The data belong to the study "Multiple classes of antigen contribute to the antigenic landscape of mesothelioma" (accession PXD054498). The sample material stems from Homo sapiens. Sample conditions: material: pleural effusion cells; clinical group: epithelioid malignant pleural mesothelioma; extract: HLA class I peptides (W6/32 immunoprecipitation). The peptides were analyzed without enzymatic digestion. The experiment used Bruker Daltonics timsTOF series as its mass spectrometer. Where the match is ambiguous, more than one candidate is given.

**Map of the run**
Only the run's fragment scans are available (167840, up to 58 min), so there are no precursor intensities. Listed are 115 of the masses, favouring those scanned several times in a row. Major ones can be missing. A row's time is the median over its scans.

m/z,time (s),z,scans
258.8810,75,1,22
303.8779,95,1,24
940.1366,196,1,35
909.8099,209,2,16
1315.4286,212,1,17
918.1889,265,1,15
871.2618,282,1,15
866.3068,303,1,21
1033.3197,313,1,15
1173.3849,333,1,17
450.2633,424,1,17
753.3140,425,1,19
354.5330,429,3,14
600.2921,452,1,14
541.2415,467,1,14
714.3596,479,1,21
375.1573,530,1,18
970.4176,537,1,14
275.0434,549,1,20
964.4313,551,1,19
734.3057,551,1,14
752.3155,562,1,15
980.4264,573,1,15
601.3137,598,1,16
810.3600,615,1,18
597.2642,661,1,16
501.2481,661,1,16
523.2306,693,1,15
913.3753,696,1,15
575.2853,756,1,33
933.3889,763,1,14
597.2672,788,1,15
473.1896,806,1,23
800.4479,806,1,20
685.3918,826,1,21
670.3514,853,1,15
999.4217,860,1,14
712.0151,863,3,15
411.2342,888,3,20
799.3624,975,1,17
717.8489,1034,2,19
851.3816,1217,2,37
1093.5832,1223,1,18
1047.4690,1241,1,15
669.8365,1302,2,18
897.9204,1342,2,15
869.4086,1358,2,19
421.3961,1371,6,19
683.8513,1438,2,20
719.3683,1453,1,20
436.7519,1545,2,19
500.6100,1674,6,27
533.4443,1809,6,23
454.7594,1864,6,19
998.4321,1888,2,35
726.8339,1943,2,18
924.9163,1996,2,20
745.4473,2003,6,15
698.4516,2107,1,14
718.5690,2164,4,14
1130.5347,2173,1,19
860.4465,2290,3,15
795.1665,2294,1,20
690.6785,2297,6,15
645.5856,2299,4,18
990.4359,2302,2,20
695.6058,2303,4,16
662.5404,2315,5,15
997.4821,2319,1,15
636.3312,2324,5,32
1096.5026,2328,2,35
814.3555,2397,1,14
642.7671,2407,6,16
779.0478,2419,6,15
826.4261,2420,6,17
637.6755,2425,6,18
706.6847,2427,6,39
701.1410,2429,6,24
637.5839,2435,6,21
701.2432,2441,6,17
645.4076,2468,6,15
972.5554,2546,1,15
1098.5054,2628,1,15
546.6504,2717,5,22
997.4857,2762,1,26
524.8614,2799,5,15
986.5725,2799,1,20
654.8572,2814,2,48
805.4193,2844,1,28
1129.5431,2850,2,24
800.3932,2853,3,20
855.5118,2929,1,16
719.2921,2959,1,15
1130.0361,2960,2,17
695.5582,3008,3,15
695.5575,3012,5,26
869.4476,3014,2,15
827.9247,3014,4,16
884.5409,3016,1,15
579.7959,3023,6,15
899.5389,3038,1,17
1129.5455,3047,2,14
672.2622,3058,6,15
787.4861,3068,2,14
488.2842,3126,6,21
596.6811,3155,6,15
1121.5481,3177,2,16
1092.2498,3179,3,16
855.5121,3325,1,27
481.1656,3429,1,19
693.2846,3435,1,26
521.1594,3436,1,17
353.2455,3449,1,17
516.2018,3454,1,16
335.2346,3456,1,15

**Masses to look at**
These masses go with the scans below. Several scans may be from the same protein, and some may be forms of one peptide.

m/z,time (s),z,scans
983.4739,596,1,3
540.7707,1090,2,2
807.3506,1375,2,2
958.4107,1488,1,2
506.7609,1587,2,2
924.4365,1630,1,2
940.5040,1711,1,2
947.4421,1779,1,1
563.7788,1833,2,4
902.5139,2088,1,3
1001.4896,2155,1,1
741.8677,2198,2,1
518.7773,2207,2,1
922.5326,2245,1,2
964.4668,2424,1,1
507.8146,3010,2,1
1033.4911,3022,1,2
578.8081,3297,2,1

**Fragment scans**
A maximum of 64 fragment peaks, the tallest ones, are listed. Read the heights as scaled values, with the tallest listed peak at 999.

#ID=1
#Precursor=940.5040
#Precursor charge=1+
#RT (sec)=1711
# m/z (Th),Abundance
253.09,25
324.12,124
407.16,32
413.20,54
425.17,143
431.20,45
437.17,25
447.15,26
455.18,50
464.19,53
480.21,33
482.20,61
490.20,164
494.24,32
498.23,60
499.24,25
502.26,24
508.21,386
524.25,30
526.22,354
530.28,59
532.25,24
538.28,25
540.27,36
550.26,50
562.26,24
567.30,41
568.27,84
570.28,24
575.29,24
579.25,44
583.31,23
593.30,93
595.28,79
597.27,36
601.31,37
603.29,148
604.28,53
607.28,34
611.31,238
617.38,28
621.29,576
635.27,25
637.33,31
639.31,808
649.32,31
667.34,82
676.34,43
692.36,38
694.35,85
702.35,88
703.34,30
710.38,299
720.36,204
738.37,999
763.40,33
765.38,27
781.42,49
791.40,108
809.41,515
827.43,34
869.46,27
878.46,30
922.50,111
Proposed peptides: {"AHDTTLVAL": "secure"}
Source protein: Lysosomal acid phosphatase (ACP2, P11117)
Peaks accounted for: 253.09: int HD | 324.12: b3 | 407.16: b4-H2O | 425.17: b4 | 431.20: int DTTL | 455.18: int HDTT | 498.23: a5 | 508.21: b5-H2O | 526.22: b5 | 611.31: a6 | 617.38: y6 | 621.29: b6-H2O | 639.31: b6 | 710.38: a7 | 720.36: b7-H2O | 738.37: b7 | 781.42: a8 | 791.40: b8-H2O | 809.41: b8 | 869.46: y8 | 922.50: p-H2O

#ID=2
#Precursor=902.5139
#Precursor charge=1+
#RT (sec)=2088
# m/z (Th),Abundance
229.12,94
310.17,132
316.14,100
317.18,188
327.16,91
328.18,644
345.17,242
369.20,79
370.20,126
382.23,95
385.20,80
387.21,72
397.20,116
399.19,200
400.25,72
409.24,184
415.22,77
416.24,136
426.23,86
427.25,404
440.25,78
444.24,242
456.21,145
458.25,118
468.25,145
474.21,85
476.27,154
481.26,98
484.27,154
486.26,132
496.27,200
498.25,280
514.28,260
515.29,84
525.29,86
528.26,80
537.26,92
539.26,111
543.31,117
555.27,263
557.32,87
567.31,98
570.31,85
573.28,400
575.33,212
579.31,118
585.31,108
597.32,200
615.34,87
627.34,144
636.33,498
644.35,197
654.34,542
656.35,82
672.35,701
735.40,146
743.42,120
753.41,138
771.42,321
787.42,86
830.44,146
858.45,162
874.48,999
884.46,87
Proposed peptides: {"EVVVSTGVL": "probable"}
Source protein: Probable ATP-dependent RNA helicase DDX59 (DDX59, Q5T1V6)
Peaks accounted for: 229.12: b2 | 328.18: b3 | 345.17: int VSTG | 409.24: b4-H2O | 427.25: b4 | 458.25: y5-H2O | 476.27: y5 | 496.27: b5-H2O | 514.28: b5 | 557.32: y6-H2O | 575.33: y6 | 597.32: b6-H2O | 615.34: b6 | 644.35: a7 | 654.34: b7-H2O | 672.35: b7 | 743.42: a8 | 753.41: b8-H2O | 771.42: b8

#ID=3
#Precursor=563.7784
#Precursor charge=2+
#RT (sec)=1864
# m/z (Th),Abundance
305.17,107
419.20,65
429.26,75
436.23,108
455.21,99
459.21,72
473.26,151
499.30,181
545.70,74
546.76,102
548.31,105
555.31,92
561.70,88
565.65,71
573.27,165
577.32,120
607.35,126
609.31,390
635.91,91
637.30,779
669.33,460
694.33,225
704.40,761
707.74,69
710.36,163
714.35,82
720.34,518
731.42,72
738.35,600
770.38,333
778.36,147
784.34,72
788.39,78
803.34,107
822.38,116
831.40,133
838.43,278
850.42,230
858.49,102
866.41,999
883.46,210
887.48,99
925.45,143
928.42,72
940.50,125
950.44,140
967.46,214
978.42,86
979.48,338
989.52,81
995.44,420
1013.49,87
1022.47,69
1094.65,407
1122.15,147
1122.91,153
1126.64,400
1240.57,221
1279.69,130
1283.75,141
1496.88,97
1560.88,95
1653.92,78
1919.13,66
Proposed peptides: {"FRDAFTQEL": "probable"}
Source protein: Protein NCBP2AS2 (NCBP2AS2, Q69YL0)
Peaks accounted for: 419.20: b3 | 609.31: a5 | 637.30: b5 | 710.36: a6 | 720.34: b6-H2O | 738.35: b6 | 866.41: b7 | 967.46: a8 | 978.42: b8-NH3 | 979.48: y8 | 995.44: b8

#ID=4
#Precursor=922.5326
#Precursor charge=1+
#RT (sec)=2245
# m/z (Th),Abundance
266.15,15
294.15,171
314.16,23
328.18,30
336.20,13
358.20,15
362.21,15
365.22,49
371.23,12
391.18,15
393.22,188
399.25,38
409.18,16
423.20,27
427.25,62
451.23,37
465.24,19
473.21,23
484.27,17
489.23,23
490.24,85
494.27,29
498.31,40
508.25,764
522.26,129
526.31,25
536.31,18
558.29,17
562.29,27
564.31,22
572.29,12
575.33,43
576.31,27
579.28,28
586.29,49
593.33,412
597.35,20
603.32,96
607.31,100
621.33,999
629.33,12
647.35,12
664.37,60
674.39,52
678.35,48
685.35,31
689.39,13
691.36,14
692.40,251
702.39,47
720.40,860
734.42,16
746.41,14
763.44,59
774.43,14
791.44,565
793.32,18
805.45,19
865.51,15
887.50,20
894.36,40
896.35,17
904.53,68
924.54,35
Proposed peptides: {"GHVVDIVAL": "secure"}
Source protein: U2 small nuclear ribonucleoprotein B'' (SNRPB2, P08579)
Peaks accounted for: 294.15: b3 | 328.18: int VDI | 336.20: int HVV | 393.22: b4 | 427.25: int VVDI | 451.23: int HVVD | 490.24: b5-H2O | 508.25: b5 | 593.33: a6 | 603.32: b6-H2O | 621.33: b6 | 692.40: a7 | 702.39: b7-H2O | 720.40: b7 | 763.44: a8 | 791.44: b8 | 865.51: y8 | 904.53: p-H2O

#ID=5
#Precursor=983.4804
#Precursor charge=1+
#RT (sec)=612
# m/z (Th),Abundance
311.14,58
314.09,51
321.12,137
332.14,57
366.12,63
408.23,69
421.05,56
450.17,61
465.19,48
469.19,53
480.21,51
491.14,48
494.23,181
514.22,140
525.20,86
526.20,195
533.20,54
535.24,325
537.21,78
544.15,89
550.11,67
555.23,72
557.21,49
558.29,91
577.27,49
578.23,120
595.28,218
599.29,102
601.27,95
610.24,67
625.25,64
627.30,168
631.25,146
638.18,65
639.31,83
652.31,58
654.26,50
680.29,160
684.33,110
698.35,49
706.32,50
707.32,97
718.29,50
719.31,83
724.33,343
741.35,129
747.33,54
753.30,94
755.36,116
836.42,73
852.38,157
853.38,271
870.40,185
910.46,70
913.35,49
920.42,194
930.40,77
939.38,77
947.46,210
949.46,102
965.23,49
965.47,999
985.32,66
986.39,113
Proposed peptides: {"EVAGHTEQL": "secure"}
Source protein: Keratin, type I cytoskeletal 19 (KRT19, P08727) (or a close relative)
Peaks accounted for: 494.23: b5 | 577.27: b6-H2O | 595.28: b6 | 627.30: y5 | 684.33: y6 | 706.32: b7-H2O | 724.33: b7 | 755.36: y7 | 836.42: y8-H2O | 852.38: b8 | 965.47: p-H2O

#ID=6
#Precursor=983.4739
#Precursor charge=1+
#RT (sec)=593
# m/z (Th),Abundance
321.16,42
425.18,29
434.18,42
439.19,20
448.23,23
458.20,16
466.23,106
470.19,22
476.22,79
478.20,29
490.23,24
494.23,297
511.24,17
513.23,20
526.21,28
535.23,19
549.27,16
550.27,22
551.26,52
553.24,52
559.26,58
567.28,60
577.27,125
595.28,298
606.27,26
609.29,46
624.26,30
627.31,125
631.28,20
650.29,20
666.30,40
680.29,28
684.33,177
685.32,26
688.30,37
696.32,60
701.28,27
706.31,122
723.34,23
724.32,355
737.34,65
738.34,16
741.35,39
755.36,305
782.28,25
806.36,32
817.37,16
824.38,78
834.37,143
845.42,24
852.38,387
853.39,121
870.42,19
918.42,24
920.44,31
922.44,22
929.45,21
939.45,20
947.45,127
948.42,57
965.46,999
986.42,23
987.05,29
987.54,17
The same precursor as scan 5 and at about the same time. Shared peaks include that scan's b5, b6, b7, b8, y5, y6 and y7.
Proposed peptides: {"EVAGHTEQL": "secure"}
Source protein: Keratin, type I cytoskeletal 19 (KRT19, P08727) (or a close relative)
Peaks accounted for: 425.18: int GHTE | 466.23: a5 | 476.22: b5-H2O | 490.23: y4 | 494.23: b5 | 567.28: a6 | 577.27: b6-H2O | 595.28: b6 | 609.29: y5-H2O | 627.31: y5 | 666.30: y6-H2O | 684.33: y6 | 685.32: y6 iso1 | 696.32: a7 | 706.31: b7-H2O | 724.32: b7 | 737.34: y7-H2O | 738.34: y7-NH3 | 755.36: y7 | 824.38: a8 | 834.37: b8-H2O | 852.38: b8 | 853.39: b8 iso1 | 965.46: p-H2O

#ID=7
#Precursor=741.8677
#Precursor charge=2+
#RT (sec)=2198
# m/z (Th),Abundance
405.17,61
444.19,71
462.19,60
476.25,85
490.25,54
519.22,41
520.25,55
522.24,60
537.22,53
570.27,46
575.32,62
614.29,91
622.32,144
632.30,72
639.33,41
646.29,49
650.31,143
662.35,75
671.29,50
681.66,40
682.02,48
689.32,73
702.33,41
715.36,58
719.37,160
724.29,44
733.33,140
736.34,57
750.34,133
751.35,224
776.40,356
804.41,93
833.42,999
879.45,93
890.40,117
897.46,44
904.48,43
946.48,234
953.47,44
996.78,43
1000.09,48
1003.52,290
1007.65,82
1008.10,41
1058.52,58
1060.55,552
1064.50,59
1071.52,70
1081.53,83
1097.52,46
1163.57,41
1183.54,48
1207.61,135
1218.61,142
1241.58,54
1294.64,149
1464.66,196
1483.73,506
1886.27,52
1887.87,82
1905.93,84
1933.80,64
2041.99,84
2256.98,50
Proposed peptides: {"TSSFGGLGGGSVRFGP": "secure"}
Source protein: Keratin, type I cytoskeletal 19 (KRT19, P08727) (or a close relative)
Peaks accounted for: 405.17: b4-H2O | 462.19: b5-H2O | 476.25: y4 | 519.22: b6-H2O | 537.22: b6 | 575.32: y5 | 622.32: a7 | 632.30: b7-H2O | 650.31: b7 | 662.35: y6 | 689.32: b8-H2O | 719.37: y7 | 776.40: y8 | 833.42: y9 | 890.40: b11-H2O | 946.48: y10 | 1003.52: y11 | 1060.55: y12 | 1163.57: b13 | 1207.61: y13 | 1294.64: y14

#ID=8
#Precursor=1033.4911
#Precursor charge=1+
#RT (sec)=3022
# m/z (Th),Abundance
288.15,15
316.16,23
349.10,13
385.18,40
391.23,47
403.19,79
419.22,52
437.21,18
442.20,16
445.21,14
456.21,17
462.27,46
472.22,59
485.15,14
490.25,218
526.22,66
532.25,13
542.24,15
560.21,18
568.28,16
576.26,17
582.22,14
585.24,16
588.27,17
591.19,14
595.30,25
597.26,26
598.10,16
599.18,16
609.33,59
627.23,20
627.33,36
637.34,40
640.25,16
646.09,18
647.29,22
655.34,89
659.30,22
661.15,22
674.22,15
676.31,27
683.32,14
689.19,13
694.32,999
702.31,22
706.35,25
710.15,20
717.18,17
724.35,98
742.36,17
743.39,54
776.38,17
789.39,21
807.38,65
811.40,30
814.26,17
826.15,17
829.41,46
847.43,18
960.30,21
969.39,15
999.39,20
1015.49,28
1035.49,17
Proposed peptides: {"EPIPAFSSW": "secure"}
Source protein: Protein FAM13A (FAM13A, O94988)
Peaks accounted for: 316.16: int PAF | 403.19: int PAFS | 419.22: b4-H2O | 526.22: y4 | 597.26: y5 | 637.34: b6-H2O | 655.34: b6 | 676.31: y6-H2O | 694.32: y6 | 724.35: b7-H2O | 742.36: b7 | 789.39: y7-H2O | 807.38: y7 | 811.40: b8-H2O | 829.41: b8 | 1015.49: p-H2O

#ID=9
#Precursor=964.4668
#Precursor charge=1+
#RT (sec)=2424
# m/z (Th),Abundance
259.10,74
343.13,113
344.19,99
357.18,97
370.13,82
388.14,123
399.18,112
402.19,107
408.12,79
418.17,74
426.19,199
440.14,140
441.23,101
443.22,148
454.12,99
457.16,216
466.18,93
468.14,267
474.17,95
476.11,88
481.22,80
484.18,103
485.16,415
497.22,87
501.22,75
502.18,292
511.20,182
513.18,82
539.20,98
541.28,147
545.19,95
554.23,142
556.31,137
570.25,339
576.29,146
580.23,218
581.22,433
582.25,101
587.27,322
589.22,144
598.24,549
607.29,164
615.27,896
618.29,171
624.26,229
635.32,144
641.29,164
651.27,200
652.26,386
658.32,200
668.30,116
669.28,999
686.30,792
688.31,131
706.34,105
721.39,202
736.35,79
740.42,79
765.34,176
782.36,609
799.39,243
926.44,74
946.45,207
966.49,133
Proposed peptides: {"NESGNIALF": "secure"}
Source protein: Serine/threonine-protein phosphatase 6 regulatory subunit 3 (PPP6R3, Q5H9R7)
Peaks accounted for: 259.10: int SGN | 370.13: b4-H2O | 388.14: b4 | 484.18: b5-H2O | 485.16: b5-NH3 | 502.18: b5 | 587.27: a6 | 598.24: b6-NH3 | 615.27: b6 | 658.32: a7 | 668.30: b7-H2O | 669.28: b7-NH3 | 686.30: b7 | 721.39: y7 | 782.36: b8-NH3 | 799.39: b8 | 946.45: p-H2O

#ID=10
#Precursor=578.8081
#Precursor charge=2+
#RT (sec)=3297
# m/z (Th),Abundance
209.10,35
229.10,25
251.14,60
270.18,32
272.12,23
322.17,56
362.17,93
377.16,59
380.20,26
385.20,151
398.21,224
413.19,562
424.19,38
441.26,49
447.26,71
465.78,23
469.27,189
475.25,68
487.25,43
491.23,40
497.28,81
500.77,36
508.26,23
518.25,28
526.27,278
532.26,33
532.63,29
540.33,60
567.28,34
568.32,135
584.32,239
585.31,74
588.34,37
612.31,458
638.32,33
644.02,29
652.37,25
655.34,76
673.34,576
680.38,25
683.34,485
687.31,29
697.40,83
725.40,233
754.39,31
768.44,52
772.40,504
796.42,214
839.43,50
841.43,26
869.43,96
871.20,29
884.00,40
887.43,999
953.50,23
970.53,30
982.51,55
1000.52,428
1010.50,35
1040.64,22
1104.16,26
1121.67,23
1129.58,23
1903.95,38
Proposed peptides: {"GVIDVFLHAW": "secure"}
Source protein: Endoplasmic reticulum mannosyl-oligosaccharide 1,2-alpha-mannosidase (MAN1B1, Q9UKM7)
Peaks accounted for: 209.10: int HA | 270.18: b3 | 362.17: int DVF | 385.20: b4 | 398.21: int FLH | 413.19: y3 | 475.25: int IDVF | 497.28: int VFLH | 500.77: y8^2 | 508.26: y4-H2O | 526.27: y4 | 673.34: y5 | 772.40: y6 | 869.43: y7-H2O | 887.43: y7 | 982.51: y8-H2O | 1000.52: y8

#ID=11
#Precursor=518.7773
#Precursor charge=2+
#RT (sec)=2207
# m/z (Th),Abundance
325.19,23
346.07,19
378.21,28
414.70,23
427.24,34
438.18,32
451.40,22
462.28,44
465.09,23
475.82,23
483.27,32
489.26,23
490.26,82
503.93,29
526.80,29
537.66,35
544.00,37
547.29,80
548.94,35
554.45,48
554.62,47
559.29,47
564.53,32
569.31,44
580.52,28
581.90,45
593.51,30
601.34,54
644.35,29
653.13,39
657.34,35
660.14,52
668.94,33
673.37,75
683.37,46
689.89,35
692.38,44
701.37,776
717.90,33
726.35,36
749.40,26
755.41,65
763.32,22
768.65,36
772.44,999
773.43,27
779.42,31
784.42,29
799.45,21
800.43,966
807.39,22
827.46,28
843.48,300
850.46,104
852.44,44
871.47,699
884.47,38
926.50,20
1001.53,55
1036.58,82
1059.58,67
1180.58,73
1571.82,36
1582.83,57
Proposed peptides: {"SVRFGPGVAF": "secure"}
Source protein: Keratin, type I cytoskeletal 19 (KRT19, P08727) (or a close relative)
Peaks accounted for: 325.19: int PGVA | 427.24: b9-H2O^2 | 547.29: b5 | 644.35: b6 | 673.37: a7 | 701.37: b7 | 772.44: a8 | 773.43: a8 iso1 | 800.43: b8 | 843.48: a9 | 850.46: y8 | 871.47: b9

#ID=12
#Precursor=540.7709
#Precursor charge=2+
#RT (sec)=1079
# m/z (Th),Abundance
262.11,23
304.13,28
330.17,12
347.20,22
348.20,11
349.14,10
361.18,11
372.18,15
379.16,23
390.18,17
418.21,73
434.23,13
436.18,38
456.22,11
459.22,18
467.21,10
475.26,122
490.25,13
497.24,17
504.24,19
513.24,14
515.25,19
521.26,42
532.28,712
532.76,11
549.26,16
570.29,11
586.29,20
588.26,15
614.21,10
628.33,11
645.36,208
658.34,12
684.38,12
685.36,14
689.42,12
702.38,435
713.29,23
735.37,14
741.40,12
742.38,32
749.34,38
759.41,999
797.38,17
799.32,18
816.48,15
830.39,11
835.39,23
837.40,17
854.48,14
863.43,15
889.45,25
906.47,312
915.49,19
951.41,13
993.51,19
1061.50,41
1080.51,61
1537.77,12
Proposed peptides: {"SSFGGLGGGSVR": "secure"}
Source protein: Keratin, type I cytoskeletal 19 (KRT19, P08727) (or a close relative)
Peaks accounted for: 262.11: int FGG | 304.13: b3-H2O | 349.14: int SFGG | 379.16: b4 | 436.18: b5 | 475.26: y5 | 515.25: y6-NH3 | 521.26: a6 | 532.28: y6 | 549.26: b6 | 628.33: y7-NH3 | 645.36: y7 | 684.38: y8-H2O | 685.36: y8-NH3 | 702.38: y8 | 741.40: y9-H2O | 742.38: y9-NH3 | 759.41: y9 | 889.45: y10-NH3 | 906.47: y10 | 993.51: y11

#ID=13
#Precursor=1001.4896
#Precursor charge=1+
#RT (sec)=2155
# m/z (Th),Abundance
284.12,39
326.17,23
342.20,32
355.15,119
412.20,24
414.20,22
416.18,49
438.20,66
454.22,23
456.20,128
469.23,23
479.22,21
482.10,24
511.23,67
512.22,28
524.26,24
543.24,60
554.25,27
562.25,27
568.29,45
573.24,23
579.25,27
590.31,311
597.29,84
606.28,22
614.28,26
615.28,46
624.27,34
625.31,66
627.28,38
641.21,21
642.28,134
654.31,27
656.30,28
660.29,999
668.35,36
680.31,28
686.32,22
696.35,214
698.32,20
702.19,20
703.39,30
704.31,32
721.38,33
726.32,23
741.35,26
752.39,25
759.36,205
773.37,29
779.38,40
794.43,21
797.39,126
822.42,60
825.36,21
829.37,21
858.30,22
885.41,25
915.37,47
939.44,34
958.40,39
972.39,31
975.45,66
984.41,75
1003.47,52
Proposed peptides: {"IEVPEGATW": "secure"}
Source protein: Tripeptidyl-peptidase 2 (TPP2, P29144)
Peaks accounted for: 284.12: int PEG | 326.17: int EVP | 342.20: b3 | 355.15: int PEGA | 416.18: y4-H2O | 456.20: int PEGAT | 568.29: b5 | 625.31: b6 | 642.28: y6-H2O | 660.29: y6 | 668.35: a7 | 696.35: b7 | 741.35: y7-H2O | 759.36: y7 | 779.38: b8-H2O | 797.39: b8

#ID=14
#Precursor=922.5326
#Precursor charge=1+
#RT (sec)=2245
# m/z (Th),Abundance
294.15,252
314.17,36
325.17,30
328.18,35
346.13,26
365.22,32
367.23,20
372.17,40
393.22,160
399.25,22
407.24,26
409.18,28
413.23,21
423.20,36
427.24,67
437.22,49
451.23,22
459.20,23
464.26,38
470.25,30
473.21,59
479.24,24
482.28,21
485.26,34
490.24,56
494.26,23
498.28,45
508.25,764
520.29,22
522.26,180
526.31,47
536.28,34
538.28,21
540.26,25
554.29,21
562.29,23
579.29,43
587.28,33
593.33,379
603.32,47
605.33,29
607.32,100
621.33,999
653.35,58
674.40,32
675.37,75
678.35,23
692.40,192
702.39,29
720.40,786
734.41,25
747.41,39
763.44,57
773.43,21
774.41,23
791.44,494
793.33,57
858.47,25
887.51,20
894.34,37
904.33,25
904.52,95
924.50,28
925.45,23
The same precursor as scan 4 and at about the same time. Shared peaks include scan 4's b3, b4, b5, b6, b7 and b8.
Proposed peptides: {"GHVVDIVAL": "secure"}
Source protein: U2 small nuclear ribonucleoprotein B'' (SNRPB2, P08579)
Peaks accounted for: 294.15: b3 | 314.17: int VVD | 328.18: int VDI | 393.22: b4 | 451.23: int HVVD | 490.24: b5-H2O | 508.25: b5 | 593.33: a6 | 603.32: b6-H2O | 621.33: b6 | 692.40: a7 | 702.39: b7-H2O | 720.40: b7 | 763.44: a8 | 773.43: b8-H2O | 791.44: b8 | 904.52: p-H2O

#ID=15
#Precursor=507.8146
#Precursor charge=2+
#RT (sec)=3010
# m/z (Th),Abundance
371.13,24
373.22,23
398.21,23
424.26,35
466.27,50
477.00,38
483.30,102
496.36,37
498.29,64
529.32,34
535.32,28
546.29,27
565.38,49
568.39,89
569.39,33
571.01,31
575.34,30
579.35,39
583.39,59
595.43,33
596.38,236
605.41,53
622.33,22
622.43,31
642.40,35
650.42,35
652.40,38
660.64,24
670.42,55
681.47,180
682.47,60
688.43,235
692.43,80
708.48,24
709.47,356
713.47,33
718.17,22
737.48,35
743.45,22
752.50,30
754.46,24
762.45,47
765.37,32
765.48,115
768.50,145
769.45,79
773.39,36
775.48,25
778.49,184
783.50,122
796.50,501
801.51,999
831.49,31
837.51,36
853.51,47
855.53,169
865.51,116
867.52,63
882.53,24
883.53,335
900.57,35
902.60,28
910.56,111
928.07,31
Proposed peptides: {"NVIRLISSL": "secure"}
Source protein: Serine/threonine-protein phosphatase 6 regulatory subunit 3 (PPP6R3, Q5H9R7)
Peaks accounted for: 466.27: b4-NH3 | 483.30: b4 | 496.36: int IRLI | 568.39: a5 | 569.39: a5 iso1 | 579.35: b5-NH3 | 596.38: b5 | 670.42: y6-H2O | 681.47: a6 | 682.47: a6 iso1 | 688.43: y6 | 692.43: b6-NH3 | 709.47: b6 | 768.50: a7 | 778.49: b7-H2O | 783.50: y7-H2O | 796.50: b7 | 801.51: y7 | 855.53: a8 | 865.51: b8-H2O | 883.53: b8 | 900.57: y8

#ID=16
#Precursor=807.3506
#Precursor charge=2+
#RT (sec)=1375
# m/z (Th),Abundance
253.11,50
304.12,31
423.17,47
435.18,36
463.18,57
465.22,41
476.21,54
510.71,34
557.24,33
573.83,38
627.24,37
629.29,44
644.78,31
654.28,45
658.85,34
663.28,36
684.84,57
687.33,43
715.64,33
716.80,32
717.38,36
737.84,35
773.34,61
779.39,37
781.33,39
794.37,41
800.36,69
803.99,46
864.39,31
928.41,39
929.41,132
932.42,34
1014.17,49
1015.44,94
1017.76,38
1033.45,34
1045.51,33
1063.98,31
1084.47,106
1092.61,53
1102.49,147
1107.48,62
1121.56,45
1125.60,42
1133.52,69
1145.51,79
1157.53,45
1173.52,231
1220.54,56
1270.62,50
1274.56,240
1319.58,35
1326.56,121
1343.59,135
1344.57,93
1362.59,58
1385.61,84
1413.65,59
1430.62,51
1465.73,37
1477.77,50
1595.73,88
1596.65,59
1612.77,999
Proposed peptides: {"[Acetyl]-TSYSYRQSSATSSF": "secure"}
Source protein: Keratin, type I cytoskeletal 19 (KRT19, P08727) (or a close relative)
Peaks accounted for: 253.11: y2 | 463.18: b4-H2O | 629.29: b11-NH3^2 | 800.36: b6 | 928.41: b7 | 1015.44: b8 | 1084.47: b9-H2O | 1102.49: b9 | 1133.52: y10 | 1145.51: a10 | 1173.52: b10 | 1220.54: y11 | 1274.56: b11 | 1343.59: b12-H2O | 1344.57: b12-NH3 | 1430.62: b13-H2O

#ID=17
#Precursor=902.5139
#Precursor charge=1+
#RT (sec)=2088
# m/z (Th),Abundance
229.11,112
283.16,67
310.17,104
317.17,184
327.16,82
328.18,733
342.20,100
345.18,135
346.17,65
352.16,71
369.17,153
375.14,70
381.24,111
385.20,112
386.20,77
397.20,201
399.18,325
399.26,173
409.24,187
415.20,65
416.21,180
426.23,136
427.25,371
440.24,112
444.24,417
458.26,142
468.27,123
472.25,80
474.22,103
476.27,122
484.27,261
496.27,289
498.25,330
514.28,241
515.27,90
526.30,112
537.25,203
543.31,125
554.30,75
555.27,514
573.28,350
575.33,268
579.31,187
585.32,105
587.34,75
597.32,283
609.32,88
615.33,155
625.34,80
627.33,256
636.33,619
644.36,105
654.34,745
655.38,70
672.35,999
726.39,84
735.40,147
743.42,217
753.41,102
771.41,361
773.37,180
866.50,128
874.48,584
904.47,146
The same precursor as scan 2 and at about the same time. Shared peaks include scan 2's b3, b4, b5, b6, b7, b8, y5 and y6.
Proposed peptides: {"EVVVSTGVL": "secure"}
Source protein: Probable ATP-dependent RNA helicase DDX59 (DDX59, Q5T1V6)
Peaks accounted for: 229.11: b2 | 328.18: b3 | 345.18: int VSTG | 399.26: a4 | 409.24: b4-H2O | 427.25: b4 | 458.26: y5-H2O | 476.27: y5 | 496.27: b5-H2O | 514.28: b5 | 575.33: y6 | 587.34: a6 | 597.32: b6-H2O | 615.33: b6 | 644.36: a7 | 654.34: b7-H2O | 672.35: b7 | 743.42: a8 | 753.41: b8-H2O | 771.41: b8

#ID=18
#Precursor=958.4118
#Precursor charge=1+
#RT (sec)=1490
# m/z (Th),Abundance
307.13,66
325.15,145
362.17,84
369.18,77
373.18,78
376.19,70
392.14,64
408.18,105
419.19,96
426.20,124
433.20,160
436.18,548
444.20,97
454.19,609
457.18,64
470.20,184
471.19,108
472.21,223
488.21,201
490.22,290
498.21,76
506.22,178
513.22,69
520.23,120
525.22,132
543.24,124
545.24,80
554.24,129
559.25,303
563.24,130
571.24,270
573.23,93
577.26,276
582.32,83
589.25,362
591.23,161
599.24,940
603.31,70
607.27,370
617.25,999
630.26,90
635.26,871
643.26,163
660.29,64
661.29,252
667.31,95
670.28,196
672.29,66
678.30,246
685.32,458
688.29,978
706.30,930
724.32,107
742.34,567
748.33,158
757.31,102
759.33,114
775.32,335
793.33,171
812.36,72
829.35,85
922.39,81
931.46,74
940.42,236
Proposed peptides: {"ESGPTYASF": "secure"}
Source protein: Autophagy-related protein 2 homolog B (ATG2B, Q96BY7)
Peaks accounted for: 362.17: int PTY | 419.19: int GPTY | 454.19: b5-H2O | 472.21: b5 | 520.23: int PTYAS | 607.27: a6 | 617.25: b6-H2O | 635.26: b6 | 667.31: y6-H2O | 678.30: a7 | 685.32: y6 | 688.29: b7-H2O | 706.30: b7 | 724.32: y7-H2O | 742.34: y7 | 775.32: b8-H2O | 793.33: b8 | 829.35: y8 | 940.42: p-H2O

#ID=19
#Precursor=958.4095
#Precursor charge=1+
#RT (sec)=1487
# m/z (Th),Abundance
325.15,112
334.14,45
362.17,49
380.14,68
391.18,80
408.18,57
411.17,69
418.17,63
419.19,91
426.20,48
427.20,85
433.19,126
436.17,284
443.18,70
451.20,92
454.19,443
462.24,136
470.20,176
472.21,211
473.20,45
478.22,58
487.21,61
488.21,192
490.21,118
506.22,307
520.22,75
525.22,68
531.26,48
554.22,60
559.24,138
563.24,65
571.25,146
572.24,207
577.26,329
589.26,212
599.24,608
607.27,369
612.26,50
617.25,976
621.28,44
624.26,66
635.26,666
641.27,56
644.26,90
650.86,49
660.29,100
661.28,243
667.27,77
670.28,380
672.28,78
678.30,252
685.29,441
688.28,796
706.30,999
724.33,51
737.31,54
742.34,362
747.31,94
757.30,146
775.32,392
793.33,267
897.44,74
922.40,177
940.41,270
The same precursor as scan 18 and at about the same time. The peaks in common include that scan's b5, b6, b7, b8 and y7.
Proposed peptides: {"ESGPTYASF": "secure"}
Source protein: Autophagy-related protein 2 homolog B (ATG2B, Q96BY7)
Peaks accounted for: 362.17: int PTY | 419.19: int GPTY | 454.19: b5-H2O | 472.21: b5 | 487.21: y4 | 607.27: a6 | 617.25: b6-H2O | 635.26: b6 | 678.30: a7 | 685.29: y6 | 688.28: b7-H2O | 706.30: b7 | 724.33: y7-H2O | 742.34: y7 | 775.32: b8-H2O | 793.33: b8 | 940.41: p-H2O

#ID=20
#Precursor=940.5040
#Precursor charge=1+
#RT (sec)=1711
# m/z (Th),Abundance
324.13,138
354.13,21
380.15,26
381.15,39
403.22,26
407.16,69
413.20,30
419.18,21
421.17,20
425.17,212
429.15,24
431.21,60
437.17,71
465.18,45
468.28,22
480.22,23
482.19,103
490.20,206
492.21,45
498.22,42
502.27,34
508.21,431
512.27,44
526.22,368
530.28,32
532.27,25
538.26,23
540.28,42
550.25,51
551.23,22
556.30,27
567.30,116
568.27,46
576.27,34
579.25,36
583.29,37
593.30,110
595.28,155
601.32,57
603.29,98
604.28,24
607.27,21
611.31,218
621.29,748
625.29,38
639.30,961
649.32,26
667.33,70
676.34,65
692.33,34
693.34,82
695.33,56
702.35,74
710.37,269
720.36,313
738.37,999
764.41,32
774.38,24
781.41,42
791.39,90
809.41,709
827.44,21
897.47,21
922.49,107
The same precursor as scan 1 and at about the same time. Recurring here: scan 1's b3, b4, b5, b6, b7 and b8.
Proposed peptides: {"AHDTTLVAL": "secure"}
Source protein: Lysosomal acid phosphatase (ACP2, P11117)
Peaks accounted for: 324.13: b3 | 425.17: b4 | 431.21: int DTTL | 498.22: a5 | 508.21: b5-H2O | 526.22: b5 | 611.31: a6 | 621.29: b6-H2O | 639.30: b6 | 710.37: a7 | 720.36: b7-H2O | 738.37: b7 | 781.41: a8 | 791.39: b8-H2O | 809.41: b8 | 922.49: p-H2O

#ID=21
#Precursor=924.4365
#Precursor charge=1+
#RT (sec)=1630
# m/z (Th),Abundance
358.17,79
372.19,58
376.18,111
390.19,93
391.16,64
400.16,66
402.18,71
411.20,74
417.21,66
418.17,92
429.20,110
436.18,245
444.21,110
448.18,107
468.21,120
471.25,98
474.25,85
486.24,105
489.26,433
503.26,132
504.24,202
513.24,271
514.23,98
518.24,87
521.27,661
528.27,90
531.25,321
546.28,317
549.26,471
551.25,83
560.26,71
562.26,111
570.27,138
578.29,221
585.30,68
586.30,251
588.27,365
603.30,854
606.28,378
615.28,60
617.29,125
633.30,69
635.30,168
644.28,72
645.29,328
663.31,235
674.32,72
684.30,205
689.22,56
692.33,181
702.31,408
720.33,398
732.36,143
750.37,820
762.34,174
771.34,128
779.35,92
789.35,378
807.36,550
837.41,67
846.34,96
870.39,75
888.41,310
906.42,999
Against scan 12, the neutral mass is about 156.10 Da lighter. The peaks in common include scan 12's b5 and b6. Moved by the same mass: that scan's y6 to 376.18 (y5 here), y7 to 489.26 (y6 here), y8 to 546.28 (y7 here), y9 to 603.30 (y8 here), y10 to 750.37 (y9 here).
Proposed peptides: {"SSFGGLGGGSV": "secure"}
Source protein: Keratin, type I cytoskeletal 19 (KRT19, P08727) (or a close relative)
Peaks accounted for: 358.17: y5-H2O | 376.18: y5 | 418.17: b5-H2O | 436.18: b5 | 471.25: y6-H2O | 489.26: y6 | 521.27: a6 | 528.27: y7-H2O | 531.25: b6-H2O | 546.28: y7 | 549.26: b6 | 578.29: a7 | 585.30: y8-H2O | 588.27: b7-H2O | 603.30: y8 | 606.28: b7 | 635.30: a8 | 645.29: b8-H2O | 663.31: b8 | 692.33: a9 | 702.31: b9-H2O | 720.33: b9 | 732.36: y9-H2O | 750.37: y9 | 779.35: a10 | 789.35: b10-H2O | 807.36: b10 | 837.41: y10 | 906.42: p-H2O

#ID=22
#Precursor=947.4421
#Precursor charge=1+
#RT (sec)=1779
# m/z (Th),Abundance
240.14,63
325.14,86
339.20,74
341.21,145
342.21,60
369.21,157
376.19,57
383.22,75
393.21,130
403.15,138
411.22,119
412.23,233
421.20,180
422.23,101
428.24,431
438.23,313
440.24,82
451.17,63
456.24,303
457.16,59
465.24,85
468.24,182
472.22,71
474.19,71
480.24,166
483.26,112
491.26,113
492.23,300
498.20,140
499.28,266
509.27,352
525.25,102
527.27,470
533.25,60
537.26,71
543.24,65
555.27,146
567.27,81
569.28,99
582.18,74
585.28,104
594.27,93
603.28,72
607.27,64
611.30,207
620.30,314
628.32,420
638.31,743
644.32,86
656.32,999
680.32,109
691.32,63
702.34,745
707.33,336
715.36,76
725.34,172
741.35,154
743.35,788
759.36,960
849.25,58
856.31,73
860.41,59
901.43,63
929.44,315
Proposed peptides: {"STGPIAESW": "secure"}
Source protein: Speckle-type POZ protein-like (SPOPL, Q6IQ16)
Peaks accounted for: 325.14: b4-H2O | 339.20: int GPIA | 369.21: int TGPI | 403.15: y3-H2O | 411.22: int PIAE | 428.24: a5 | 438.23: b5-H2O | 456.24: b5 | 474.19: y4-H2O | 499.28: a6 | 509.27: b6-H2O | 527.27: b6 | 628.32: a7 | 638.31: b7-H2O | 656.32: b7 | 702.34: y6 | 715.36: a8 | 725.34: b8-H2O | 741.35: y7-H2O | 743.35: b8 | 759.36: y7 | 860.41: y8 | 929.44: p-H2O

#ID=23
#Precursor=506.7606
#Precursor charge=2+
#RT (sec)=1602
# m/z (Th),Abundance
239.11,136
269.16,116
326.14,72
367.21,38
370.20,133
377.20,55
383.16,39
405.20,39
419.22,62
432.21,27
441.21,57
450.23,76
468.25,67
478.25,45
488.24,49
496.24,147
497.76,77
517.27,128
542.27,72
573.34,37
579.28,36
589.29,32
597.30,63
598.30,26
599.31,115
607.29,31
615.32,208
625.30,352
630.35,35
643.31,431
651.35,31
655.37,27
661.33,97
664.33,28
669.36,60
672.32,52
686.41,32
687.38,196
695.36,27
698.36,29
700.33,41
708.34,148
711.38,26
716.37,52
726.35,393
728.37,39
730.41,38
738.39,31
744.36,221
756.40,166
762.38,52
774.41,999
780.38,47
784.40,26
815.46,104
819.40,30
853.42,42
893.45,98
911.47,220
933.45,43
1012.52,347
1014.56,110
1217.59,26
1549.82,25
Proposed peptides: {"THSGLFTHL": "secure"}
Source protein: Endoplasmic reticulum mannosyl-oligosaccharide 1,2-alpha-mannosidase (MAN1B1, Q9UKM7)
Peaks accounted for: 239.11: b2 | 269.16: y2 | 326.14: b3 | 370.20: y3 | 383.16: b4 | 405.20: int SGLF | 419.22: int GLFT | 432.21: b8-H2O^2 | 441.21: b8^2 | 468.25: a5 | 496.24: b5 | 497.76: p-H2O^2 | 517.27: y4 | 615.32: a6 | 625.30: b6-H2O | 630.35: y5 | 643.31: b6 | 669.36: y6-H2O | 687.38: y6 | 716.37: a7 | 726.35: b7-H2O | 744.36: b7 | 756.40: y7-H2O | 774.41: y7 | 893.45: y8-H2O | 911.47: y8 | 1012.52: p

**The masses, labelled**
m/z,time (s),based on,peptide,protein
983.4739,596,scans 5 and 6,EVAGHTEQL,KRT19 (or a close relative)
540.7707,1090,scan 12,SSFGGLGGGSVR,KRT19 (or a close relative)
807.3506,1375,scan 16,[Acetyl]-TSYSYRQSSATSSF,KRT19 (or a close relative)
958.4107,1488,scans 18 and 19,ESGPTYASF,ATG2B
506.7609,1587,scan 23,THSGLFTHL,MAN1B1
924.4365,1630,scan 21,SSFGGLGGGSV,KRT19 (or a close relative)
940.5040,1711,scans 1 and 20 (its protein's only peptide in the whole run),AHDTTLVAL,ACP2 (rests on one peptide)
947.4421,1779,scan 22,STGPIAESW,SPOPL
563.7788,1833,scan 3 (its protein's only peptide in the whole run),FRDAFTQEL,NCBP2AS2 (rests on one peptide)
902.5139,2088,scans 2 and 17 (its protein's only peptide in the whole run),EVVVSTGVL,DDX59 (rests on one peptide)
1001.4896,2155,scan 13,IEVPEGATW,TPP2
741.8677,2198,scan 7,TSSFGGLGGGSVRFGP,KRT19 (or a close relative)
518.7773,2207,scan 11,SVRFGPGVAF,KRT19 (or a close relative)
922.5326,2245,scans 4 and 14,GHVVDIVAL,SNRPB2
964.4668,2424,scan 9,NESGNIALF,PPP6R3
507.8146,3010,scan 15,NVIRLISSL,PPP6R3
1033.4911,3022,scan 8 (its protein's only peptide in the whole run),EPIPAFSSW,FAM13A (rests on one peptide)
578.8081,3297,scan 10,GVIDVFLHAW,MAN1B1

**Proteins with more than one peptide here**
- Scans 5, 6, 7, 11, 12, 16 and 21: 6 peptides of Keratin, type I cytoskeletal 19 (KRT19, P08727). These scans cover residues 2-31 and 281-289 of its 400 residues.
- Scans 9 and 15: 2 peptides of Serine/threonine-protein phosphatase 6 regulatory subunit 3 (PPP6R3, Q5H9R7). These scans cover residues 346-354 and 593-601 of its 873 residues.
- Scans 10 and 23: 2 peptides of Endoplasmic reticulum mannosyl-oligosaccharide 1,2-alpha-mannosidase (MAN1B1, Q9UKM7). These scans cover residues 252-261 and 445-453 of its 699 residues.